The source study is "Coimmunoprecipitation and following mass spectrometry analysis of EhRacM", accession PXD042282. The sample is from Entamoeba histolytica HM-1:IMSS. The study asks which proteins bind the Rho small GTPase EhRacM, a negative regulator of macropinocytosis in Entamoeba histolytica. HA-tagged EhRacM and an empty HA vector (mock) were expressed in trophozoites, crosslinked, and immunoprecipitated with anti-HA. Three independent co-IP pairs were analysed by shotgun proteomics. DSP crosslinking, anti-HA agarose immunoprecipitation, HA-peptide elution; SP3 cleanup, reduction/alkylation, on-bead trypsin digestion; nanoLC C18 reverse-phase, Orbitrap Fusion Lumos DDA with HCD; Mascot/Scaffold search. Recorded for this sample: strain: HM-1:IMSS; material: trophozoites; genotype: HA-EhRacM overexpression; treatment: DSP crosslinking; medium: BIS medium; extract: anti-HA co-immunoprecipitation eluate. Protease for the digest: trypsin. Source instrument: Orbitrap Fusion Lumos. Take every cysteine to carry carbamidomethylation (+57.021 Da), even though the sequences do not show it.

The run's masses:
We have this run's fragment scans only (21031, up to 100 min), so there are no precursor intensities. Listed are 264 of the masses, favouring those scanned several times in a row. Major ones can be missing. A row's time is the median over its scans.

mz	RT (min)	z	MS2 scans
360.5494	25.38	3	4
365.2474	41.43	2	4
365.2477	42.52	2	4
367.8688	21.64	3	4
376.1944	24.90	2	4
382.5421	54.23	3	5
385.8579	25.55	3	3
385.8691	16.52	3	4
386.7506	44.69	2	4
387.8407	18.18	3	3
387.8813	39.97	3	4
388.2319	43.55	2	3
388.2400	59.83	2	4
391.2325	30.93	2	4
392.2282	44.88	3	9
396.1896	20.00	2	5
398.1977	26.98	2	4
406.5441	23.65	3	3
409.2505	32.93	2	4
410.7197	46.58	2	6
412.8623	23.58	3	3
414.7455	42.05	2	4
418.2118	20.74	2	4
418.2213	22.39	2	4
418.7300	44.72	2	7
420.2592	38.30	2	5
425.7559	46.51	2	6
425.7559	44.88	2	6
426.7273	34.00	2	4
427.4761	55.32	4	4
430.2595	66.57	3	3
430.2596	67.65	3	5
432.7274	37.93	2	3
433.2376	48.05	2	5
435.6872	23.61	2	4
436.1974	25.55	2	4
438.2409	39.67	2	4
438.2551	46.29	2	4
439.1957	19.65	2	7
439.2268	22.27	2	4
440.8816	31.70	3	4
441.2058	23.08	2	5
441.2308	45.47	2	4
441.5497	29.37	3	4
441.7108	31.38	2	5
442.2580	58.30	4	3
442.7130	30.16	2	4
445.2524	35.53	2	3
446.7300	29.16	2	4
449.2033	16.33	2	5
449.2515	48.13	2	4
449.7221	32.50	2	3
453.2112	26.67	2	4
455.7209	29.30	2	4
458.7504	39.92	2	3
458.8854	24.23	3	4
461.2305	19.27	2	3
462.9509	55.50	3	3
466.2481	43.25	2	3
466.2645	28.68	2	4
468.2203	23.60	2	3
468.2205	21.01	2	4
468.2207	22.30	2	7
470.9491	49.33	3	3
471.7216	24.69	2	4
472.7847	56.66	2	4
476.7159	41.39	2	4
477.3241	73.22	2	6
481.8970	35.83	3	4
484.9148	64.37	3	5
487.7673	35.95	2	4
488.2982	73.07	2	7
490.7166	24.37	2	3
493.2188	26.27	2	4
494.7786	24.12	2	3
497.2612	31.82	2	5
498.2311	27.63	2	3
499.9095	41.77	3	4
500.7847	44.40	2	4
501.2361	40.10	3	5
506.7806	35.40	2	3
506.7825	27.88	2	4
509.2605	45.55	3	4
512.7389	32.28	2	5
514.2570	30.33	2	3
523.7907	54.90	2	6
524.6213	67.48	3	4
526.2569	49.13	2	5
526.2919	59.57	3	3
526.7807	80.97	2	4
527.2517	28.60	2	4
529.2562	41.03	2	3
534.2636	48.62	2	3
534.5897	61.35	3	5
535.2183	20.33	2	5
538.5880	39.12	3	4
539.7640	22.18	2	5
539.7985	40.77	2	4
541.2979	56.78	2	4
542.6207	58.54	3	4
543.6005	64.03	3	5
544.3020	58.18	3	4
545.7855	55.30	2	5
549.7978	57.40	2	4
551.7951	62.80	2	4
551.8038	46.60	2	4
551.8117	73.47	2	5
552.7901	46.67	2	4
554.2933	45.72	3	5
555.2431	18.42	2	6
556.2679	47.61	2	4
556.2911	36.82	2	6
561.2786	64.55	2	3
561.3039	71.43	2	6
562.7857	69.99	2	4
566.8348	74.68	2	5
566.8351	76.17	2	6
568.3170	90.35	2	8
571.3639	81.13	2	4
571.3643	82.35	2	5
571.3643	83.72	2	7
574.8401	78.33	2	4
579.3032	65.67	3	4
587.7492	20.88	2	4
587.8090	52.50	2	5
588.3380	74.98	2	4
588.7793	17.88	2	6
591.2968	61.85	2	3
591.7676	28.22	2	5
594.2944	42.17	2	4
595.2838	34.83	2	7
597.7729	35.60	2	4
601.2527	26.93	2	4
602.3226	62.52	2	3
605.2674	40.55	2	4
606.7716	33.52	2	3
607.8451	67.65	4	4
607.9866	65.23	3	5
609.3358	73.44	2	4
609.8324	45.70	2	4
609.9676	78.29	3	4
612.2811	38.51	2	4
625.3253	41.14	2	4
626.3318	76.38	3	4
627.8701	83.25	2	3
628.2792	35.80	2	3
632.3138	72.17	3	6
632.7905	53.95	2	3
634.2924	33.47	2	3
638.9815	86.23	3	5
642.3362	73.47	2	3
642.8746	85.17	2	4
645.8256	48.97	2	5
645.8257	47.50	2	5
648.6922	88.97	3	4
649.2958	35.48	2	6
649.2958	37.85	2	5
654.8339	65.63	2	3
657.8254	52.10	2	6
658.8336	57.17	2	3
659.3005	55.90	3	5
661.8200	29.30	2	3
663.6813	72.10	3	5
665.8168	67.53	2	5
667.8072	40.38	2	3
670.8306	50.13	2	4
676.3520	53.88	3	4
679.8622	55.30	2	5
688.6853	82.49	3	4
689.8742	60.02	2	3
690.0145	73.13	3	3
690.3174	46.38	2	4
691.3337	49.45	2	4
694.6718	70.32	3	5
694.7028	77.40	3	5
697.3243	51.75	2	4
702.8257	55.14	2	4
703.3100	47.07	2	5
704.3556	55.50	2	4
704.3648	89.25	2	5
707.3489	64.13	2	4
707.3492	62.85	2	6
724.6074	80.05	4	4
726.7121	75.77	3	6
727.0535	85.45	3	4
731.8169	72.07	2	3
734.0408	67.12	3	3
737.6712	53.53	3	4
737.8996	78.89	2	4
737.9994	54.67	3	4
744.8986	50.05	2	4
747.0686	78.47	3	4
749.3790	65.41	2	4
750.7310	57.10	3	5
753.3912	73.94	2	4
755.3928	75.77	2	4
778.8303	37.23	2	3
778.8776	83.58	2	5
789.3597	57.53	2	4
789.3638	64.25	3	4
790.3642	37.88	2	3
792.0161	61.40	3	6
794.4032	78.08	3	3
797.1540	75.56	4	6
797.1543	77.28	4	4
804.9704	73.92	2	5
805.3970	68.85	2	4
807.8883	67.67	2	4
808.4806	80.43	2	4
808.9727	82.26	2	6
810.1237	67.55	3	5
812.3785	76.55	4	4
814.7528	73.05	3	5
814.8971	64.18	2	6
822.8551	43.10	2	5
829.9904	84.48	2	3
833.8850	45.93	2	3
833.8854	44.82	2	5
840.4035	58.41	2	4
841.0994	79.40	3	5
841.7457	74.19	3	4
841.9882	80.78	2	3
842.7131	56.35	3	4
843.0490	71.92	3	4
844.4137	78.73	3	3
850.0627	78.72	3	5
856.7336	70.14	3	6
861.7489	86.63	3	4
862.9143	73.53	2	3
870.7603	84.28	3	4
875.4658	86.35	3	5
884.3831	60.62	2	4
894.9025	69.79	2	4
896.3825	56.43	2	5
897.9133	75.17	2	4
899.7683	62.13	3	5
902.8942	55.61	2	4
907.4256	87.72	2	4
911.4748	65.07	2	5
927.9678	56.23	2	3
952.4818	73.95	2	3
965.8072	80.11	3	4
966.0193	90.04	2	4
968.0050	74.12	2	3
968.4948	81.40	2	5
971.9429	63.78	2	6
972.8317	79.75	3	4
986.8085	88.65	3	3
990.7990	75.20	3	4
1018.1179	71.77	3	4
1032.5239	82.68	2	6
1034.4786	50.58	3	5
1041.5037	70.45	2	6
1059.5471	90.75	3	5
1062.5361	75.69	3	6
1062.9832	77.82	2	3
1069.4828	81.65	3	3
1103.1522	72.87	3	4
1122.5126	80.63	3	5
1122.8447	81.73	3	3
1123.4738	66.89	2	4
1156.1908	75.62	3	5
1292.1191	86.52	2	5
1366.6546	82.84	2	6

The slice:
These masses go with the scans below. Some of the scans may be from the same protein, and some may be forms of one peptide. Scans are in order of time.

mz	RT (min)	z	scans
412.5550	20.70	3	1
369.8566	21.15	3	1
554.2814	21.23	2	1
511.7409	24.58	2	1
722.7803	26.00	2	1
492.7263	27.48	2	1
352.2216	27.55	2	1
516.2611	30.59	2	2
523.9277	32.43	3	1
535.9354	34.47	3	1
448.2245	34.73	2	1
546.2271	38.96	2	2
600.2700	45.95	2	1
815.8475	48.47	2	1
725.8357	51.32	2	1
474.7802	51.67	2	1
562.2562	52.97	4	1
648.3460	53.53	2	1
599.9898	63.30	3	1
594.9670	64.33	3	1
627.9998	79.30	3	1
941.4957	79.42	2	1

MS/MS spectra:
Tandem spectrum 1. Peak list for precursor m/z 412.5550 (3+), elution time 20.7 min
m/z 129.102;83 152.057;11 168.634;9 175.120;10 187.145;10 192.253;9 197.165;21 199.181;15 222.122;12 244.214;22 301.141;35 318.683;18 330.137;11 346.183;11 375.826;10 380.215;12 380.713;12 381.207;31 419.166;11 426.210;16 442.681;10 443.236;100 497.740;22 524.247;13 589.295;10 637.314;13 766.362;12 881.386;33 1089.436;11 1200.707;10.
Assignments: 175.12 [y1+] | 346.18 [y3+] | 443.24 [y4+] | 222.12 [y4++] | 637.31 [y6+] | 766.36 [y7+] | 881.39 [y8+] | 497.74 [y9++] | 426.21 [y4-NH3+]
Matches:
* KIIDEGHPGNR | 0.99
From: Eukaryotic translation initiation factor eIF-5 (EHI_129770, C4M5Q8)

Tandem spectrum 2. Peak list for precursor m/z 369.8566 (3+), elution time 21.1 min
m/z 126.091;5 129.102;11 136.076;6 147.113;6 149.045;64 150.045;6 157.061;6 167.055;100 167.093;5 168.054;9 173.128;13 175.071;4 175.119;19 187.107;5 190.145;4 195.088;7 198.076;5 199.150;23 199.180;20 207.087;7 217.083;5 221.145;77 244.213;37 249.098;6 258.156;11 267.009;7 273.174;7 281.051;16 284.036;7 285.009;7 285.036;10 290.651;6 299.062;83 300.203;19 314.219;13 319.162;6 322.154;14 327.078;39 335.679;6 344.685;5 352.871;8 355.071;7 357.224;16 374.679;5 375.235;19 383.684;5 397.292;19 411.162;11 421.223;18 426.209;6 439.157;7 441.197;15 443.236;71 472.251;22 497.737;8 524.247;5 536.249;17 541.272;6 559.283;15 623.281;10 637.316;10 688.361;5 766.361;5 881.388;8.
Against scan 1, the neutral mass is about 128.10 Da lighter. The peaks in common include scan 1's y1+, y4+, y6+, y7+, y8+ and y9++.
Assignments: 175.12 [y1+] | 443.24 [y4+] | 290.65 [y5++] | 637.32 [y6+] | 319.16 [y6++] | 766.36 [y7+] | 383.68 [y7++] | 881.39 [y8+] | 441.20 [y8++] | 497.74 [y9++] | 426.21 [y4-NH3+] | 374.68 [y7-H2O++] | 199.18 [a2+]
Matches:
* IIDEGHPGNR | 0.99
From: Eukaryotic translation initiation factor eIF-5 (EHI_129770, C4M5Q8)

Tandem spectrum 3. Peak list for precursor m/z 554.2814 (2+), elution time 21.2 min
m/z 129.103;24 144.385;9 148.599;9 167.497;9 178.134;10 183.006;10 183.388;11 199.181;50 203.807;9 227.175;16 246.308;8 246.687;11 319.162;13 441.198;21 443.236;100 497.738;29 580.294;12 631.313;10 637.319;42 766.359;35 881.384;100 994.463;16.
The same neutral mass as scan 2, at another charge and at about the same time. Recurring here: scan 2's y4+, y6+, y6++, y7+, y8+, y8++ and y9++.
Assignments: 443.24 [y4+] | 580.29 [y5+] | 637.32 [y6+] | 319.16 [y6++] | 766.36 [y7+] | 881.38 [y8+] | 441.20 [y8++] | 994.46 [y9+] | 497.74 [y9++] | 227.18 [b2+] | 199.18 [a2+]
Matches:
* IIDEGHPGNR | 0.99
From: Eukaryotic translation initiation factor eIF-5 (EHI_129770, C4M5Q8)

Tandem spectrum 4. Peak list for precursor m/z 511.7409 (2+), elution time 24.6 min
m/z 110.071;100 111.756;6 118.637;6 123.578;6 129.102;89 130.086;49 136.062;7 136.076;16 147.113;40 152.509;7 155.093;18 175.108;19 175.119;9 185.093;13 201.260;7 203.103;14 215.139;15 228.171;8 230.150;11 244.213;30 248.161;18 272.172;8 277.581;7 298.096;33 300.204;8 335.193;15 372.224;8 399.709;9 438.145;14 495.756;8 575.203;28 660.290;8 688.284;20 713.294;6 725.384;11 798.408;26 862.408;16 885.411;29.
Assignments: 147.11 [y1+] | 248.16 [y2+] | 335.19 [y3+] | 725.38 [y6+] | 885.41 [y7+] | 298.10 [b2+] | 575.20 [b4+] | 688.28 [b5+] | 129.10 [y1-H2O+] | 130.09 [y1-NH3+] | 230.15 [y2-H2O+] | 660.29 [a5+] | 438.15 [internal CYN] | 110.07 [H immonium] | 136.08 [Y immonium]
Matches:
* HCYNLSTK | 0.99
From: Eukaryotic translation initiation factor eIF-5 (EHI_129770, C4M5Q8)

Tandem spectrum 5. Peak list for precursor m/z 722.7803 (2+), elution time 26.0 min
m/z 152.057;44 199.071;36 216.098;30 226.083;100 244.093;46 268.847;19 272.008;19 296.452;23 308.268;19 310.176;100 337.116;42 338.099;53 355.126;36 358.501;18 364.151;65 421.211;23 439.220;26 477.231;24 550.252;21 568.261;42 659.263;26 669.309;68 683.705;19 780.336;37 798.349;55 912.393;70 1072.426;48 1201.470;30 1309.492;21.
Assignments: 310.18 [y2+] | 439.22 [y3+] | 568.26 [y4+] | 669.31 [y5+] | 798.35 [y6+] | 912.39 [y7+] | 1072.43 [y8+] | 1201.47 [y9+] | 244.09 [b2+] | 421.21 [y3-H2O+] | 550.25 [y4-H2O+] | 780.34 [y6-H2O+] | 226.08 [b2-H2O+] | 355.13 [b3-H2O+] | 216.10 [a2+]
Matches:
* ENECNETEEYK | 0.99
From: Uncharacterized protein (EHI_161040, C4M2S1)

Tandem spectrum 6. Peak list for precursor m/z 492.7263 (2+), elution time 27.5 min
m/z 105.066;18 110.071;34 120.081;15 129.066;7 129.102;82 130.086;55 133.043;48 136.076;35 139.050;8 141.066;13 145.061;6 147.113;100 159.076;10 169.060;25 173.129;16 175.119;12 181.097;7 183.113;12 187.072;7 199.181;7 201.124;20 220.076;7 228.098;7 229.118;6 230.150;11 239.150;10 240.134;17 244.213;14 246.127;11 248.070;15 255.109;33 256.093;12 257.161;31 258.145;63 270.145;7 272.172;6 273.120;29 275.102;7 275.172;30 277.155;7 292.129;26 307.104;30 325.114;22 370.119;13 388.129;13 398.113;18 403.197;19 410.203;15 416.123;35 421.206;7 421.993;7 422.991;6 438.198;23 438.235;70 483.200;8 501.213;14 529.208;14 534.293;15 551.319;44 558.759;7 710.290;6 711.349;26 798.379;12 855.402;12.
Assignments: 147.11 [y1+] | 275.17 [y2+] | 438.24 [y3+] | 551.32 [y4+] | 711.35 [y5+] | 798.38 [y6+] | 855.40 [y7+] | 187.07 [b2+] | 129.10 [y1-H2O+] | 130.09 [y1-NH3+] | 257.16 [y2-H2O+] | 258.15 [y2-NH3+] | 421.21 [y3-NH3+] | 534.29 [y4-NH3+] | 169.06 [b2-H2O+] | 256.09 [b3-H2O+] | 416.12 [b4-H2O+] | 529.21 [b5-H2O+] | 159.08 [a2+] | 145.06 [internal GS] | 220.08 [internal SC-CO] | 248.07 [internal SC] | 277.16 [internal LY] | 292.13 [internal YQ] | 133.04 [C(cam) immonium] | 136.08 [Y immonium]
Matches:
* EGSCLYQK | 0.99
From: Uncharacterized protein (EHI_161040, C4M2S1)

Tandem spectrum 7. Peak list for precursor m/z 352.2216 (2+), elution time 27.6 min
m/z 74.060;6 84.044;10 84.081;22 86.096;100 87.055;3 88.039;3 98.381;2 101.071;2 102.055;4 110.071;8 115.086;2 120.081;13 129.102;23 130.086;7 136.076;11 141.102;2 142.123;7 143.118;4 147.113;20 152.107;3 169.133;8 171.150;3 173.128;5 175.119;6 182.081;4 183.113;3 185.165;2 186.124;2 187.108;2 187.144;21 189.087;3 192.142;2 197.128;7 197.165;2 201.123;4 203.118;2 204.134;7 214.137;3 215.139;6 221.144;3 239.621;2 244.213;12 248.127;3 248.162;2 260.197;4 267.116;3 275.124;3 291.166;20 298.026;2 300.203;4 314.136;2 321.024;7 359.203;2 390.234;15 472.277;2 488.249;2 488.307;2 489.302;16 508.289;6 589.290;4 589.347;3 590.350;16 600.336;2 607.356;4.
Assignments: 147.11 [y1+] | 204.13 [y2+] | 291.17 [y3+] | 390.23 [y4+] | 489.30 [y5+] | 590.35 [y6+] | 215.14 [b2+] | 129.10 [y1-H2O+] | 130.09 [y1-NH3+] | 186.12 [y2-H2O+] | 187.11 [y2-NH3+] | 472.28 [y5-NH3+] | 197.13 [b2-H2O+] | 187.14 [a2+] | 173.13 [internal TV-CO] | 183.11 [internal TV-H2O] | 201.12 [internal TV] | 74.06 [T immonium] | 84.08 [K-NH3 immonium] | 86.10 [L/I immonium]
Matches:
* LTVVSGK | 0.99
From: C2 domain containing protein (EHI_118130, C4LYZ7)

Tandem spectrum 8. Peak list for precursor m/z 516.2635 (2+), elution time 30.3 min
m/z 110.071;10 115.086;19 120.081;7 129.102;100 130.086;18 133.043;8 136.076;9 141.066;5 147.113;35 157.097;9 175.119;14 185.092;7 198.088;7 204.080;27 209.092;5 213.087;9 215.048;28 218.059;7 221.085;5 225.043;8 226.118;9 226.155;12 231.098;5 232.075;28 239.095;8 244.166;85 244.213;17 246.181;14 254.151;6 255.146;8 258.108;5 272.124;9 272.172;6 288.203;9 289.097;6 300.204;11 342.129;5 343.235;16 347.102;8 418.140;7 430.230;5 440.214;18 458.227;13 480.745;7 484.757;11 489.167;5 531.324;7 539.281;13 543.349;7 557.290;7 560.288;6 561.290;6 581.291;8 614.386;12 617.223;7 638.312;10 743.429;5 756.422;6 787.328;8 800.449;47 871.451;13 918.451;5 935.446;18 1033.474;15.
Assignments: 147.11 [y1+] | 244.17 [y2+] | 343.24 [y3+] | 543.35 [y5+] | 614.39 [y6+] | 743.43 [y7+] | 800.45 [y8+] | 480.75 [y9++] | 232.08 [b2+] | 289.10 [b3+] | 418.14 [b4+] | 129.10 [y1-H2O+] | 130.09 [y1-NH3+] | 226.16 [y2-H2O+] | 204.08 [a2+] | 258.11 [internal GEA] | 347.10 [internal CGE] | 133.04 [C(cam) immonium]
Matches:
* ACGEATVVPK | 0.99
From: Eukaryotic translation initiation factor eIF-5 (EHI_129770, C4M5Q8)

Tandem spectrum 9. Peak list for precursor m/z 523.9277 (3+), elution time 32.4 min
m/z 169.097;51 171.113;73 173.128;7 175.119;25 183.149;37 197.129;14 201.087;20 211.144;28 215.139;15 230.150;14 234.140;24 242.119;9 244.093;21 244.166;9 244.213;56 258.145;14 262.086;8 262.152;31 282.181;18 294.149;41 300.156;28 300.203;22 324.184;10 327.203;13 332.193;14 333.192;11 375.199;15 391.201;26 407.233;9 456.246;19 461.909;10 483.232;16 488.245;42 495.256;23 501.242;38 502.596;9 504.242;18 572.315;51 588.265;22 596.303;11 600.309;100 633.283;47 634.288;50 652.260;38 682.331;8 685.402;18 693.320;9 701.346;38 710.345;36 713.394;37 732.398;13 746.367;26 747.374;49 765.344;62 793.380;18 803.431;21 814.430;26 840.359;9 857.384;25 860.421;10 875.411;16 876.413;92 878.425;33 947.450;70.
Assignments: 332.19 [y3+] | 495.26 [y4+] | 596.30 [y5+] | 710.35 [y6+] | 857.38 [y7+] | 501.24 [b4+] | 600.31 [b5+] | 713.39 [b6+] | 860.42 [b7+] | 258.15 [y2-NH3+] | 693.32 [y6-NH3+] | 793.38 [y7-CH4SO+] | 840.36 [y7-NH3+] | 483.23 [b4-H2O+] | 242.12 [b4-H2O++] | 572.32 [a5+] | 685.40 [a6+] | 502.60 [p-CH4SO+++]
Matches:
* RQESVIM[+15.9949]NTYGQK | 0.99
From: ethanolamine kinase (EHI_148580, C4LT28)
Another precursor seems to contribute: VAEIEEAER, charge 2, m/z 523.26; its peaks: 171.11 [b2+] | 175.12 [y1+] | 300.16 [b3+] | 375.20 [y3+] | 504.24 [y4+] | 633.28 [y5+] | 746.37 [y6+] | 875.41 [y7+]

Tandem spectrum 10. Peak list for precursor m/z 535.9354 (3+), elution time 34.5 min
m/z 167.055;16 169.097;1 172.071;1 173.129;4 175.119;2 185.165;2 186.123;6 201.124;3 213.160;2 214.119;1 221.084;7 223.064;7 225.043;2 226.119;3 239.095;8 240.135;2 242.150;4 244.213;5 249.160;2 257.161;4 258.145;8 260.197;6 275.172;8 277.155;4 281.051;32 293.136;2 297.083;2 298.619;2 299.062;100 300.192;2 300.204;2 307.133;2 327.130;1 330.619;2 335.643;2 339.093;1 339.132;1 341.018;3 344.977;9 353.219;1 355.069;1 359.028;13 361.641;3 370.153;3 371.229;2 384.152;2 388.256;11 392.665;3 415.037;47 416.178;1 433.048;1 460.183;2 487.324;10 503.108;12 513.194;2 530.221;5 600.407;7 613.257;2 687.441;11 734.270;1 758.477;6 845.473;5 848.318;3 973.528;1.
Assignments: 275.17 [y2+] | 388.26 [y3+] | 487.32 [y4+] | 600.41 [y5+] | 687.44 [y6+] | 758.48 [y7+] | 186.12 [b2+] | 416.18 [b4+] | 530.22 [b5+] | 339.13 [b6++] | 848.32 [b8+] | 460.18 [b9++] | 257.16 [y2-H2O+] | 258.15 [y2-NH3+] | 371.23 [y3-NH3+] | 169.10 [b2-NH3+] | 513.19 [b5-NH3+] | 613.26 [b6-CH4SO+] | 330.62 [b6-NH3++] | 300.19 [internal SLV]
Matches:
* GKDDNM[+15.9949]GNASLVIQK | 0.99
From: C2 domain containing protein (EHI_118130, C4LYZ7)

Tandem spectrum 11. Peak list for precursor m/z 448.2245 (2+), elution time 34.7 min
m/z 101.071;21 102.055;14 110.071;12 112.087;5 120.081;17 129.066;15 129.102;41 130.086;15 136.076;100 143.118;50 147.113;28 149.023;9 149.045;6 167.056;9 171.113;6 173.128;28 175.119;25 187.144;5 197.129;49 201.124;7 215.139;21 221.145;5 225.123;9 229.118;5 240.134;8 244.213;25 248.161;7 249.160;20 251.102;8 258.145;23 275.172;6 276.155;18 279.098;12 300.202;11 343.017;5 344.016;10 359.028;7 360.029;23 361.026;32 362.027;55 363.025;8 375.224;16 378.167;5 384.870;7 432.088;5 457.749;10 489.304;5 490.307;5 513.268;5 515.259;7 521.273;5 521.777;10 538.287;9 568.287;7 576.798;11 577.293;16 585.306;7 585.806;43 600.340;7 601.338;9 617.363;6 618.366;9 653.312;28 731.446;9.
Assignments: 147.11 [y1+] | 276.16 [y2+] | 375.22 [y3+] | 538.29 [y4+] | 653.31 [y5+] | 129.10 [y1-H2O+] | 130.09 [y1-NH3+] | 258.15 [y2-H2O+] | 225.12 [b2-H2O+] | 102.06 [a1+] | 215.14 [a2+] | 378.17 [internal DYV] | 136.08 [Y immonium]
Matches:
* EIDYVEK | 0.99
From: ethanolamine kinase (EHI_148580, C4LT28)

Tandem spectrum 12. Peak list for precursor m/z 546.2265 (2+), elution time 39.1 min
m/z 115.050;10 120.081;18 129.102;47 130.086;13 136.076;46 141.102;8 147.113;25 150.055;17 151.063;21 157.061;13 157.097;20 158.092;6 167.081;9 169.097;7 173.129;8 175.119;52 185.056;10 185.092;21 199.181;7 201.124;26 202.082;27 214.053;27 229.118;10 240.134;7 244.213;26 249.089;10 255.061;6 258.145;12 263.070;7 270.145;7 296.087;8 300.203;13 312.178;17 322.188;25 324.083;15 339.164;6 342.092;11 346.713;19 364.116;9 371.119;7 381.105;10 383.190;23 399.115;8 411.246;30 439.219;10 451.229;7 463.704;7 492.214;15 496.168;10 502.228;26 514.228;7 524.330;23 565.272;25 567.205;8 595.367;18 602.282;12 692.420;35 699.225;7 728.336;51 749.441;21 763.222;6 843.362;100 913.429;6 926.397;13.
Assignments: 175.12 [y1+] | 322.19 [y2+] | 451.23 [y3+] | 565.27 [y4+] | 728.34 [y5+] | 843.36 [y6+] | 249.09 [b2+] | 364.12 [b3+] | 158.09 [y1-NH3+] | 926.40 [y7-CH4SO+] | 185.09 [b2-CH4SO+] | 514.23 [p-CH4SO++] | 120.08 [F immonium] | 136.08 [Y immonium]
Matches:
* TM[+15.9949]DYNEFR | 0.99
From: ethanolamine kinase (EHI_148580, C4LT28)

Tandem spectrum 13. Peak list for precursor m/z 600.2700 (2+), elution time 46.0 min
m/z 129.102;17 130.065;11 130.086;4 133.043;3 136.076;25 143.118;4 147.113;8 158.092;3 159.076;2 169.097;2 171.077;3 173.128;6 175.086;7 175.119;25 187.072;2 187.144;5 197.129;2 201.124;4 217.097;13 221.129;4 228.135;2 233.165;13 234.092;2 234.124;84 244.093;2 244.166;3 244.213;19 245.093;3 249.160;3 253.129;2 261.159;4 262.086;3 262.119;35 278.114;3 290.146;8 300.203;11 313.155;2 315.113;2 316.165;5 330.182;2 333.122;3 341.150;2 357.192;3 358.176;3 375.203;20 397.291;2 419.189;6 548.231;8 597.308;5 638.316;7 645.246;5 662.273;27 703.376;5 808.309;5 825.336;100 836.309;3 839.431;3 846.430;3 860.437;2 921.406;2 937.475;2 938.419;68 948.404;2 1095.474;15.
Assignments: 175.12 [y1+] | 290.15 [y2+] | 419.19 [y3+] | 548.23 [y4+] | 662.27 [y5+] | 825.34 [y6+] | 938.42 [y7+] | 262.12 [b2+] | 375.20 [b3+] | 158.09 [y1-NH3+] | 645.25 [y5-NH3+] | 808.31 [y6-NH3+] | 245.09 [b2-NH3+] | 357.19 [b3-H2O+] | 358.18 [b3-NH3+] | 234.12 [a2+] | 233.17 [internal FI-CO] | 244.09 [internal NE] | 261.16 [internal FI] | 278.11 [internal YN] | 136.08 [Y immonium]
Matches:
* NFIYNEEDR | 0.99
From: ethanolamine kinase (EHI_148580, C4LT28)

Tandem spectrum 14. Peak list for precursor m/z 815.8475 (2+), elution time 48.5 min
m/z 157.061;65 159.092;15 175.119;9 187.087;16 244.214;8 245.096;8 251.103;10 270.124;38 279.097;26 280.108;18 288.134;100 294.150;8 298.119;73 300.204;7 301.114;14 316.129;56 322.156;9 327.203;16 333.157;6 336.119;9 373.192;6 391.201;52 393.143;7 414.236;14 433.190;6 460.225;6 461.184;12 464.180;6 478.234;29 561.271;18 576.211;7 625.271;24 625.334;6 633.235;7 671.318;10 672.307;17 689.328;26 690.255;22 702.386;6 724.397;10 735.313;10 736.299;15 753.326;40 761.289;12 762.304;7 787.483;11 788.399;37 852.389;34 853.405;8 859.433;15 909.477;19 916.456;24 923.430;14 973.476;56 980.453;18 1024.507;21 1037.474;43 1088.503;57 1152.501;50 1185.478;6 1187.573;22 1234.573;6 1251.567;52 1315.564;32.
Assignments: 294.15 [y2+] | 391.20 [y3+] | 478.23 [y4+] | 625.27 [y5+] | 753.33 [y6+] | 852.39 [y7+] | 923.43 [y8+] | 980.45 [y9+] | 1037.47 [y10+] | 1152.50 [y11+] | 1315.56 [y12+] | 316.13 [b2+] | 327.20 [y3-CH4SO+] | 373.19 [y3-H2O+] | 414.24 [y4-CH4SO+] | 460.23 [y4-H2O+] | 561.27 [y5-CH4SO+] | 689.33 [y6-CH4SO+] | 735.31 [y6-H2O+] | 736.30 [y6-NH3+] | 788.40 [y7-CH4SO+] | 859.43 [y8-CH4SO+] | 916.46 [y9-CH4SO+] | 973.48 [y10-CH4SO+] | 1088.50 [y11-CH4SO+] | 1251.57 [y12-CH4SO+] | 298.12 [b2-H2O+] | 461.18 [b3-H2O+] | 576.21 [b4-H2O+] | 633.24 [b5-H2O+] | 690.26 [b6-H2O+] | 761.29 [b7-H2O+] | 288.13 [a2+] | 245.10 [internal PM[+15.9949]] | 251.10 [internal YD-CO] | 279.10 [internal YD] | 301.11 [internal DGGA] | 336.12 [internal YDG] | 393.14 [internal YDGG] | 159.09 [W immonium]
Matches:
* EWYDGGAVQM[+15.9949]SPM[+15.9949]K | 0.99
From: Eukaryotic translation initiation factor eIF-5 (EHI_129770, C4M5Q8)

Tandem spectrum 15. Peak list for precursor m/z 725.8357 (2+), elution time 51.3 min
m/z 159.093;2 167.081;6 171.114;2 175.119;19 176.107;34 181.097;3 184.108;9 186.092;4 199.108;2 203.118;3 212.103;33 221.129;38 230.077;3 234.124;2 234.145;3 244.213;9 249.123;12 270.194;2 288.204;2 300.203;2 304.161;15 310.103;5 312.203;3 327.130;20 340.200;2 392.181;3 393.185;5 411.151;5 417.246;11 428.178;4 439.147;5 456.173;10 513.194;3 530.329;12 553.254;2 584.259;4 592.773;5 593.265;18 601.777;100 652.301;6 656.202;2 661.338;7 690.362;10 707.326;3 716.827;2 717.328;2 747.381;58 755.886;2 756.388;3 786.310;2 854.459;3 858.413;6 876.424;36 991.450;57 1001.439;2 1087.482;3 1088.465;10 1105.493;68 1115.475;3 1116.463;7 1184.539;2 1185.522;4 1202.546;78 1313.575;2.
Assignments: 175.12 [y1+] | 304.16 [y2+] | 417.25 [y3+] | 530.33 [y4+] | 690.36 [y5+] | 747.38 [y6+] | 876.42 [y7+] | 991.45 [y8+] | 1105.49 [y9+] | 553.25 [y9++] | 1202.55 [y10+] | 601.78 [y10++] | 652.30 [y11++] | 249.12 [b2+] | 858.41 [y7-H2O+] | 1087.48 [y9-H2O+] | 1088.47 [y9-NH3+] | 1184.54 [y10-H2O+] | 1185.52 [y10-NH3+] | 592.77 [y10-H2O++] | 593.27 [y10-NH3++] | 221.13 [a2+] | 716.83 [p-H2O++] | 717.33 [p-NH3++] | 171.11 [internal TP-CO] | 181.10 [internal TP-H2O] | 184.11 [internal PN-CO] | 199.11 [internal TP] | 212.10 [internal PN] | 230.08 [internal ND] | 327.13 [internal PND] | 428.18 [internal TPND] | 456.17 [internal PNDE] | 513.19 [internal PNDEG]
Matches:
* FTPNDEGCLIER | 0.99
From: START domain-containing protein (EHI_161070, C4M2S3)

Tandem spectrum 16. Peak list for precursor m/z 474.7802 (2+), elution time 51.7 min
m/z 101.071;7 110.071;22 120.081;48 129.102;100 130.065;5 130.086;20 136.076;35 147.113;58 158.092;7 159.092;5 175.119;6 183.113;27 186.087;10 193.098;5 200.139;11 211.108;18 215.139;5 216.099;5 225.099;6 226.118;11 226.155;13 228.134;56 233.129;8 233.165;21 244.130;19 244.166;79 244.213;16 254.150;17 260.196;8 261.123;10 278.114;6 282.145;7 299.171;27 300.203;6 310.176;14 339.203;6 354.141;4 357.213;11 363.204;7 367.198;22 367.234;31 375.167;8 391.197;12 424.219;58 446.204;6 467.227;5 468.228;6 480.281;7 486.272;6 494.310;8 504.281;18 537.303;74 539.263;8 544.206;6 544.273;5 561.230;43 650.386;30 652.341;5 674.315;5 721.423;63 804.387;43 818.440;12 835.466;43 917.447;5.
Assignments: 147.11 [y1+] | 310.18 [y2+] | 367.20 [y3+] | 424.22 [y4+] | 537.30 [y5+] | 650.39 [y6+] | 721.42 [y7+] | 835.47 [y8+] | 228.13 [b2+] | 299.17 [b3+] | 129.10 [y1-H2O+] | 130.09 [y1-NH3+] | 818.44 [y8-NH3+] | 211.11 [b2-NH3+] | 282.15 [b3-NH3+] | 200.14 [a2+] | 158.09 [internal NA-CO] | 186.09 [internal NA] | 278.11 [internal GGY] | 391.20 [internal IGGY] | 136.08 [Y immonium]
Matches:
* LNALIGGYK | 0.99
From: Eukaryotic translation initiation factor eIF-5 (EHI_129770, C4M5Q8)

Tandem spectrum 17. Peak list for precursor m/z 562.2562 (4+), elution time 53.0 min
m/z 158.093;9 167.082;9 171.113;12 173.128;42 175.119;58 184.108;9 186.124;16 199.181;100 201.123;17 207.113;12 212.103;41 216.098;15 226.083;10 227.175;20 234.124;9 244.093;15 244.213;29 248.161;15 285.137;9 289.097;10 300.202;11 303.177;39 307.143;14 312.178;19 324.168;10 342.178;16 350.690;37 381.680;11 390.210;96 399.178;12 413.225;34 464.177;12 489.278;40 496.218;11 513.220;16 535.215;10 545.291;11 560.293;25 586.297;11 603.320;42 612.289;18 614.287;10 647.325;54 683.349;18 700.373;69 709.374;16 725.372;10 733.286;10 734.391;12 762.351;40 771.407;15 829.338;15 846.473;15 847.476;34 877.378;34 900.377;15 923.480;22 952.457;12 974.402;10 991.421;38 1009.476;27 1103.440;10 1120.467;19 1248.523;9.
Assignments: 175.12 [y1+] | 312.18 [y2+] | 413.23 [y3+] | 560.29 [y4+] | 647.33 [y5+] | 324.17 [y5++] | 762.35 [y6+] | 381.68 [y6++] | 877.38 [y7+] | 991.42 [y8+] | 496.22 [y8++] | 1120.47 [y9+] | 1248.52 [y11+] | 227.18 [b2+] | 158.09 [y1-NH3+] | 974.40 [y8-NH3+] | 1103.44 [y9-NH3+] | 199.18 [a2+] | 289.10 [internal CGA] | 399.18 [internal NFH] | 513.22 [internal NFHN]
Matches:
* IINFHNVCGAENDDSFTHR | 0.99
From: ethanolamine kinase (EHI_148580, C4LT28)

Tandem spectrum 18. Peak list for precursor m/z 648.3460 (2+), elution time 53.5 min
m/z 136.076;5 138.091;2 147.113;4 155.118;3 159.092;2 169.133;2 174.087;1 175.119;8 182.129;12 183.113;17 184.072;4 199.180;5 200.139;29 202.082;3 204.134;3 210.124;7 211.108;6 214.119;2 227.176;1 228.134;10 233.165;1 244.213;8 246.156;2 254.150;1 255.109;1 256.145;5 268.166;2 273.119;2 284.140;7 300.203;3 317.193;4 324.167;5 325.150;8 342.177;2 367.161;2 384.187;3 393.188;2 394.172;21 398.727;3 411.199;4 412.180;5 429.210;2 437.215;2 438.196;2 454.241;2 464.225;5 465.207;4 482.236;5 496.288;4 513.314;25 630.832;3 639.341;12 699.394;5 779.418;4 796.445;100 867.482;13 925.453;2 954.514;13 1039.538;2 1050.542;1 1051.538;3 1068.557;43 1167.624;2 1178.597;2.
Assignments: 175.12 [y1+] | 246.16 [y2+] | 317.19 [y3+] | 513.31 [y5+] | 699.39 [y6+] | 796.45 [y7+] | 398.73 [y7++] | 867.48 [y8+] | 954.51 [y9+] | 1068.56 [y10+] | 1167.62 [y11+] | 228.13 [b2+] | 342.18 [b3+] | 429.21 [b4+] | 1050.54 [b10+] | 496.29 [y5-NH3+] | 779.42 [y7-NH3+] | 1051.54 [y10-NH3+] | 210.12 [b2-H2O+] | 211.11 [b2-NH3+] | 324.17 [b3-H2O+] | 325.15 [b3-NH3+] | 411.20 [b4-H2O+] | 412.18 [b4-NH3+] | 482.24 [b5-H2O+] | 200.14 [a2+] | 639.34 [p-H2O++] | 174.09 [internal NS-CO] | 184.07 [internal NS-H2O] | 202.08 [internal NS] | 214.12 [internal VN] | 255.11 [internal NSA-H2O] | 256.15 [internal PW-CO] | 268.17 [internal PVA] | 273.12 [internal NSA] | 284.14 [internal PW] | 454.24 [internal WPVA] | 159.09 [W immonium]
Matches:
* QVNSAPWPVAAR | 0.99
From: START domain-containing protein (EHI_161070, C4M2S3)

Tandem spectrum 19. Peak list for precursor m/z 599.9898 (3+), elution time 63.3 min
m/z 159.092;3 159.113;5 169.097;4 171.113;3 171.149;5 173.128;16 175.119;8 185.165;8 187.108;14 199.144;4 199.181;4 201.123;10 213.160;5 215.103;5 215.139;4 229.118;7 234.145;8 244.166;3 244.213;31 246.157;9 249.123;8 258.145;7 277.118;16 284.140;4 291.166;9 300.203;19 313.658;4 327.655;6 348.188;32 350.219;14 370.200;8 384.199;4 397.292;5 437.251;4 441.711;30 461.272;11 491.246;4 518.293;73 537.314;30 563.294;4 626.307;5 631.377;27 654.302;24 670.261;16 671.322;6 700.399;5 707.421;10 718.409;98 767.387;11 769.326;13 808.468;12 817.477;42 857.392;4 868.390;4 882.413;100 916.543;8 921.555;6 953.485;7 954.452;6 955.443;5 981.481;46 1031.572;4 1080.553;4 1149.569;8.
Assignments: 234.15 [y2+] | 291.17 [y3+] | 348.19 [y4+] | 461.27 [y5+] | 518.29 [y6+] | 631.38 [y7+] | 718.41 [y8+] | 817.48 [y9+] | 916.54 [y10+] | 1031.57 [y11+] | 213.16 [b2+] | 350.22 [b3+] | 437.25 [b4+] | 654.30 [b6+] | 327.66 [b6++] | 767.39 [b7+] | 384.20 [b7++] | 882.41 [b8+] | 441.71 [b8++] | 981.48 [b9+] | 491.25 [b9++] | 1080.55 [b10+] | 700.40 [y8-H2O+] | 1149.57 [b11-H2O+] | 185.17 [a2+] | 626.31 [a6+] | 953.49 [a9+] | 159.11 [internal VS-CO] | 169.10 [internal VS-H2O] | 171.11 [internal LG] | 171.15 [internal VV-CO] | 173.13 [internal SL-CO] | 187.11 [internal VS] | 199.14 [internal VV] | 201.12 [internal SL] | 215.10 [internal DV] | 229.12 [internal LD] | 258.15 [internal SLG]
Matches:
* IVHSGCLDVVSLGLGGSK | 0.99
From: Uncharacterized protein (EHI_161040, C4M2S1)

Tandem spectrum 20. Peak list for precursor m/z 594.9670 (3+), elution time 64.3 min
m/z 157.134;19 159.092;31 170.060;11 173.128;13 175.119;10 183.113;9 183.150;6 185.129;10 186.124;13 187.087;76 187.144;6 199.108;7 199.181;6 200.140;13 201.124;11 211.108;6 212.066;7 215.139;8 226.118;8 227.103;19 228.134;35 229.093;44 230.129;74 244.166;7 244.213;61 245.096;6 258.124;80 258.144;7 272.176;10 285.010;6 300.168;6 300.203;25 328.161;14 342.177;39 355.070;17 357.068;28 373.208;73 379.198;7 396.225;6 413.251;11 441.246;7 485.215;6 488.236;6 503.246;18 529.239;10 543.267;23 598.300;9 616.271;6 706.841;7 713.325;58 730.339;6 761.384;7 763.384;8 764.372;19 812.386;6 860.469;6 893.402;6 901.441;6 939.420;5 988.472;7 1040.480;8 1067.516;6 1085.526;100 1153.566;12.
Assignments: 373.21 [y3+] | 488.24 [y4+] | 901.44 [y7+] | 988.47 [y8+] | 1085.53 [y9+] | 543.27 [y9++] | 706.84 [y12++] | 763.38 [y13++] | 258.12 [b2+] | 258.14 [y2-H2O+] | 1067.52 [y9-H2O+] | 230.13 [a2+] | 328.16 [internal NNV] | 342.18 [internal LNN] | 441.25 [internal LNNV] | 485.22 [internal PSHY] | 529.24 [internal HYLD] | 598.30 [internal PSHYL] | 713.33 [internal PSHYLD] | 159.09 [W immonium]
Matches:
* AWLNNVPSHYLDPEK | 0.99
From: ethanolamine kinase (EHI_148580, C4LT28)

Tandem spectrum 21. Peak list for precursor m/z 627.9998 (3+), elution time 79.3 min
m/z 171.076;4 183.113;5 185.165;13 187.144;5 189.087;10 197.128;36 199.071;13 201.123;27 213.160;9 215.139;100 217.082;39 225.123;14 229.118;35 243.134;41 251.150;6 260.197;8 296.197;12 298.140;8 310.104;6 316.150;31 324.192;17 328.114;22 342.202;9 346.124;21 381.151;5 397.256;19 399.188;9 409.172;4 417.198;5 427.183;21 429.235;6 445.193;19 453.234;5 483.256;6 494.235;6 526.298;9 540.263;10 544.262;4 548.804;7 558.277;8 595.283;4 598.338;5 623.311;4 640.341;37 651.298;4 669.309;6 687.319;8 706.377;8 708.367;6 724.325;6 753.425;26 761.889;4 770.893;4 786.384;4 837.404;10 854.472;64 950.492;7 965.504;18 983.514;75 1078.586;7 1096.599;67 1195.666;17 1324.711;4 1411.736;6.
Assignments: 260.20 [y2+] | 397.26 [y3+] | 526.30 [y4+] | 640.34 [y5+] | 753.43 [y6+] | 854.47 [y7+] | 983.51 [y8+] | 1096.60 [y9+] | 548.80 [y9++] | 1195.67 [y10+] | 598.34 [y10++] | 1324.71 [y11+] | 1411.74 [y12+] | 706.38 [y12++] | 770.89 [y13++] | 243.13 [b2+] | 342.20 [b3+] | 558.28 [b5+] | 687.32 [b6+] | 786.38 [b7+] | 623.31 [y5-NH3+] | 965.50 [y8-H2O+] | 483.26 [y8-H2O++] | 1078.59 [y9-H2O+] | 761.89 [y13-H2O++] | 225.12 [b2-H2O+] | 324.19 [b3-H2O+] | 453.23 [b4-H2O+] | 540.26 [b5-H2O+] | 669.31 [b6-H2O+] | 215.14 [a2+] | 185.17 [internal LV-CO] | 189.09 [internal ES-CO] | 199.07 [internal ES-H2O] | 201.12 [internal VE-CO] | 213.16 [internal LV] | 217.08 [internal ES] | 229.12 [internal VE] | 251.15 [internal HL] | 298.14 [internal VES-H2O] | 316.15 [internal VES] | 328.11 [internal ESE-H2O] | 346.12 [internal ESE] | 381.15 [internal NEH] | 429.24 [internal LVES] | 445.19 [internal VESE] | 494.24 [internal INEH]
Matches:
* ELVESEVLETINEHLK | 0.99
From: START domain-containing protein (EHI_161070, C4M2S3)

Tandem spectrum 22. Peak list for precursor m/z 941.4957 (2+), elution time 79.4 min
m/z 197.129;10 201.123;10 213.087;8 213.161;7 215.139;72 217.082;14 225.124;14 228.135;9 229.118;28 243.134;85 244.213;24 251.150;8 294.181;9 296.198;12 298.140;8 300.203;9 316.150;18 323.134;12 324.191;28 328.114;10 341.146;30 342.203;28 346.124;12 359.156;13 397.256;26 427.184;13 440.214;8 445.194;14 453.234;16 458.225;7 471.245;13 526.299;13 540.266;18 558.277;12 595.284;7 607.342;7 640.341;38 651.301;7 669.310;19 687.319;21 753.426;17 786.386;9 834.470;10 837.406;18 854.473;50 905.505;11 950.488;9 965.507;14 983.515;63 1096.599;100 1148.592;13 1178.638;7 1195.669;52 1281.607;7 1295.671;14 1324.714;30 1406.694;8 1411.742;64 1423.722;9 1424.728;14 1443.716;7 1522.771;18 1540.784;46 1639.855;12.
The same neutral mass as scan 21, in a different charge state and at about the same time. The peaks in common include that scan's y5+, y6+, y7+, y8+, y9+, y10+, y11+ and y12+.
Assignments: 397.26 [y3+] | 526.30 [y4+] | 640.34 [y5+] | 753.43 [y6+] | 854.47 [y7+] | 983.52 [y8+] | 1096.60 [y9+] | 1195.67 [y10+] | 1324.71 [y11+] | 1411.74 [y12+] | 1540.78 [y13+] | 1639.86 [y14+] | 243.13 [b2+] | 342.20 [b3+] | 471.25 [b4+] | 558.28 [b5+] | 687.32 [b6+] | 786.39 [b7+] | 965.51 [y8-H2O+] | 1178.64 [y10-NH3+] | 1522.77 [y13-H2O+] | 225.12 [b2-H2O+] | 324.19 [b3-H2O+] | 453.23 [b4-H2O+] | 540.27 [b5-H2O+] | 669.31 [b6-H2O+] | 215.14 [a2+] | 201.12 [internal VE-CO] | 213.16 [internal LV] | 217.08 [internal ES] | 228.14 [internal IN] | 229.12 [internal VE] | 251.15 [internal HL] | 298.14 [internal VES-H2O] | 316.15 [internal VES] | 328.11 [internal ESE-H2O] | 346.12 [internal ESE] | 445.19 [internal VESE] | 458.23 [internal ETIN]
Matches:
* ELVESEVLETINEHLK | 0.99
From: START domain-containing protein (EHI_161070, C4M2S3)

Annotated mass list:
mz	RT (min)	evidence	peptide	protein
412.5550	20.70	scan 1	KIIDEGHPGNR	Eukaryotic translation initiation factor eIF-5 (C4M5Q8)
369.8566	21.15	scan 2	IIDEGHPGNR	Eukaryotic translation initiation factor eIF-5 (C4M5Q8)
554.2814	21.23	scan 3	IIDEGHPGNR	Eukaryotic translation initiation factor eIF-5 (C4M5Q8)
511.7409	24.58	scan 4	HCYNLSTK	Eukaryotic translation initiation factor eIF-5 (C4M5Q8)
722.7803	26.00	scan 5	ENECNETEEYK	Uncharacterized protein (C4M2S1)
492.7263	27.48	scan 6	EGSCLYQK	Uncharacterized protein (C4M2S1)
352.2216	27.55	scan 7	LTVVSGK	C2 domain containing protein (C4LYZ7)
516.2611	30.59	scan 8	ACGEATVVPK	Eukaryotic translation initiation factor eIF-5 (C4M5Q8)
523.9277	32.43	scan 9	RQESVIM[+15.9949]NTYGQK	ethanolamine kinase (C4LT28)
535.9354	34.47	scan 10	GKDDNM[+15.9949]GNASLVIQK	C2 domain containing protein (C4LYZ7)
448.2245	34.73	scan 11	EIDYVEK	ethanolamine kinase (C4LT28)
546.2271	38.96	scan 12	TM[+15.9949]DYNEFR	ethanolamine kinase (C4LT28)
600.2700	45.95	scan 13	NFIYNEEDR	ethanolamine kinase (C4LT28)
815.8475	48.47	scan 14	EWYDGGAVQM[+15.9949]SPM[+15.9949]K	Eukaryotic translation initiation factor eIF-5 (C4M5Q8)
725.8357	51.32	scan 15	FTPNDEGCLIER	START domain-containing protein (C4M2S3)
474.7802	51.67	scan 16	LNALIGGYK	Eukaryotic translation initiation factor eIF-5 (C4M5Q8)
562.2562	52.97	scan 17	IINFHNVCGAENDDSFTHR	ethanolamine kinase (C4LT28)
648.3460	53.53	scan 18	QVNSAPWPVAAR	START domain-containing protein (C4M2S3)
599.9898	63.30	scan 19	IVHSGCLDVVSLGLGGSK	Uncharacterized protein (C4M2S1)
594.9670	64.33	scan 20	AWLNNVPSHYLDPEK	ethanolamine kinase (C4LT28)
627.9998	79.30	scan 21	ELVESEVLETINEHLK	START domain-containing protein (C4M2S3)
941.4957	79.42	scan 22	ELVESEVLETINEHLK	START domain-containing protein (C4M2S3)

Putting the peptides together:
- Scans 1, 2, 3, 4, 8, 14 and 16: 6 peptides of Eukaryotic translation initiation factor eIF-5 (EHI_129770, C4M5Q8). These scans cover residues 125-134, 202-229 and 310-323 of its 349 residues.
- Scans 5, 6 and 19: 3 peptides of Uncharacterized protein (EHI_161040, C4M2S1). These scans cover residues 51-61, 75-82 and 88-105 of its 180 residues.
- Scans 7 and 10: 2 peptides of C2 domain containing protein (EHI_118130, C4LYZ7). These scans cover residues 31-37 and 99-113 of its 389 residues.
- Scans 9, 11, 12, 13, 17 and 20: 6 peptides of ethanolamine kinase (EHI_148580, C4LT28). These scans cover residues 10-28, 106-118, 136-143, 177-191, 208-214 and 234-242 of its 358 residues.
- Scans 15, 18, 21 and 22: 3 peptides of START domain-containing protein (EHI_161070, C4M2S3). These scans cover residues 89-104, 108-119 and 164-175 of its 211 residues.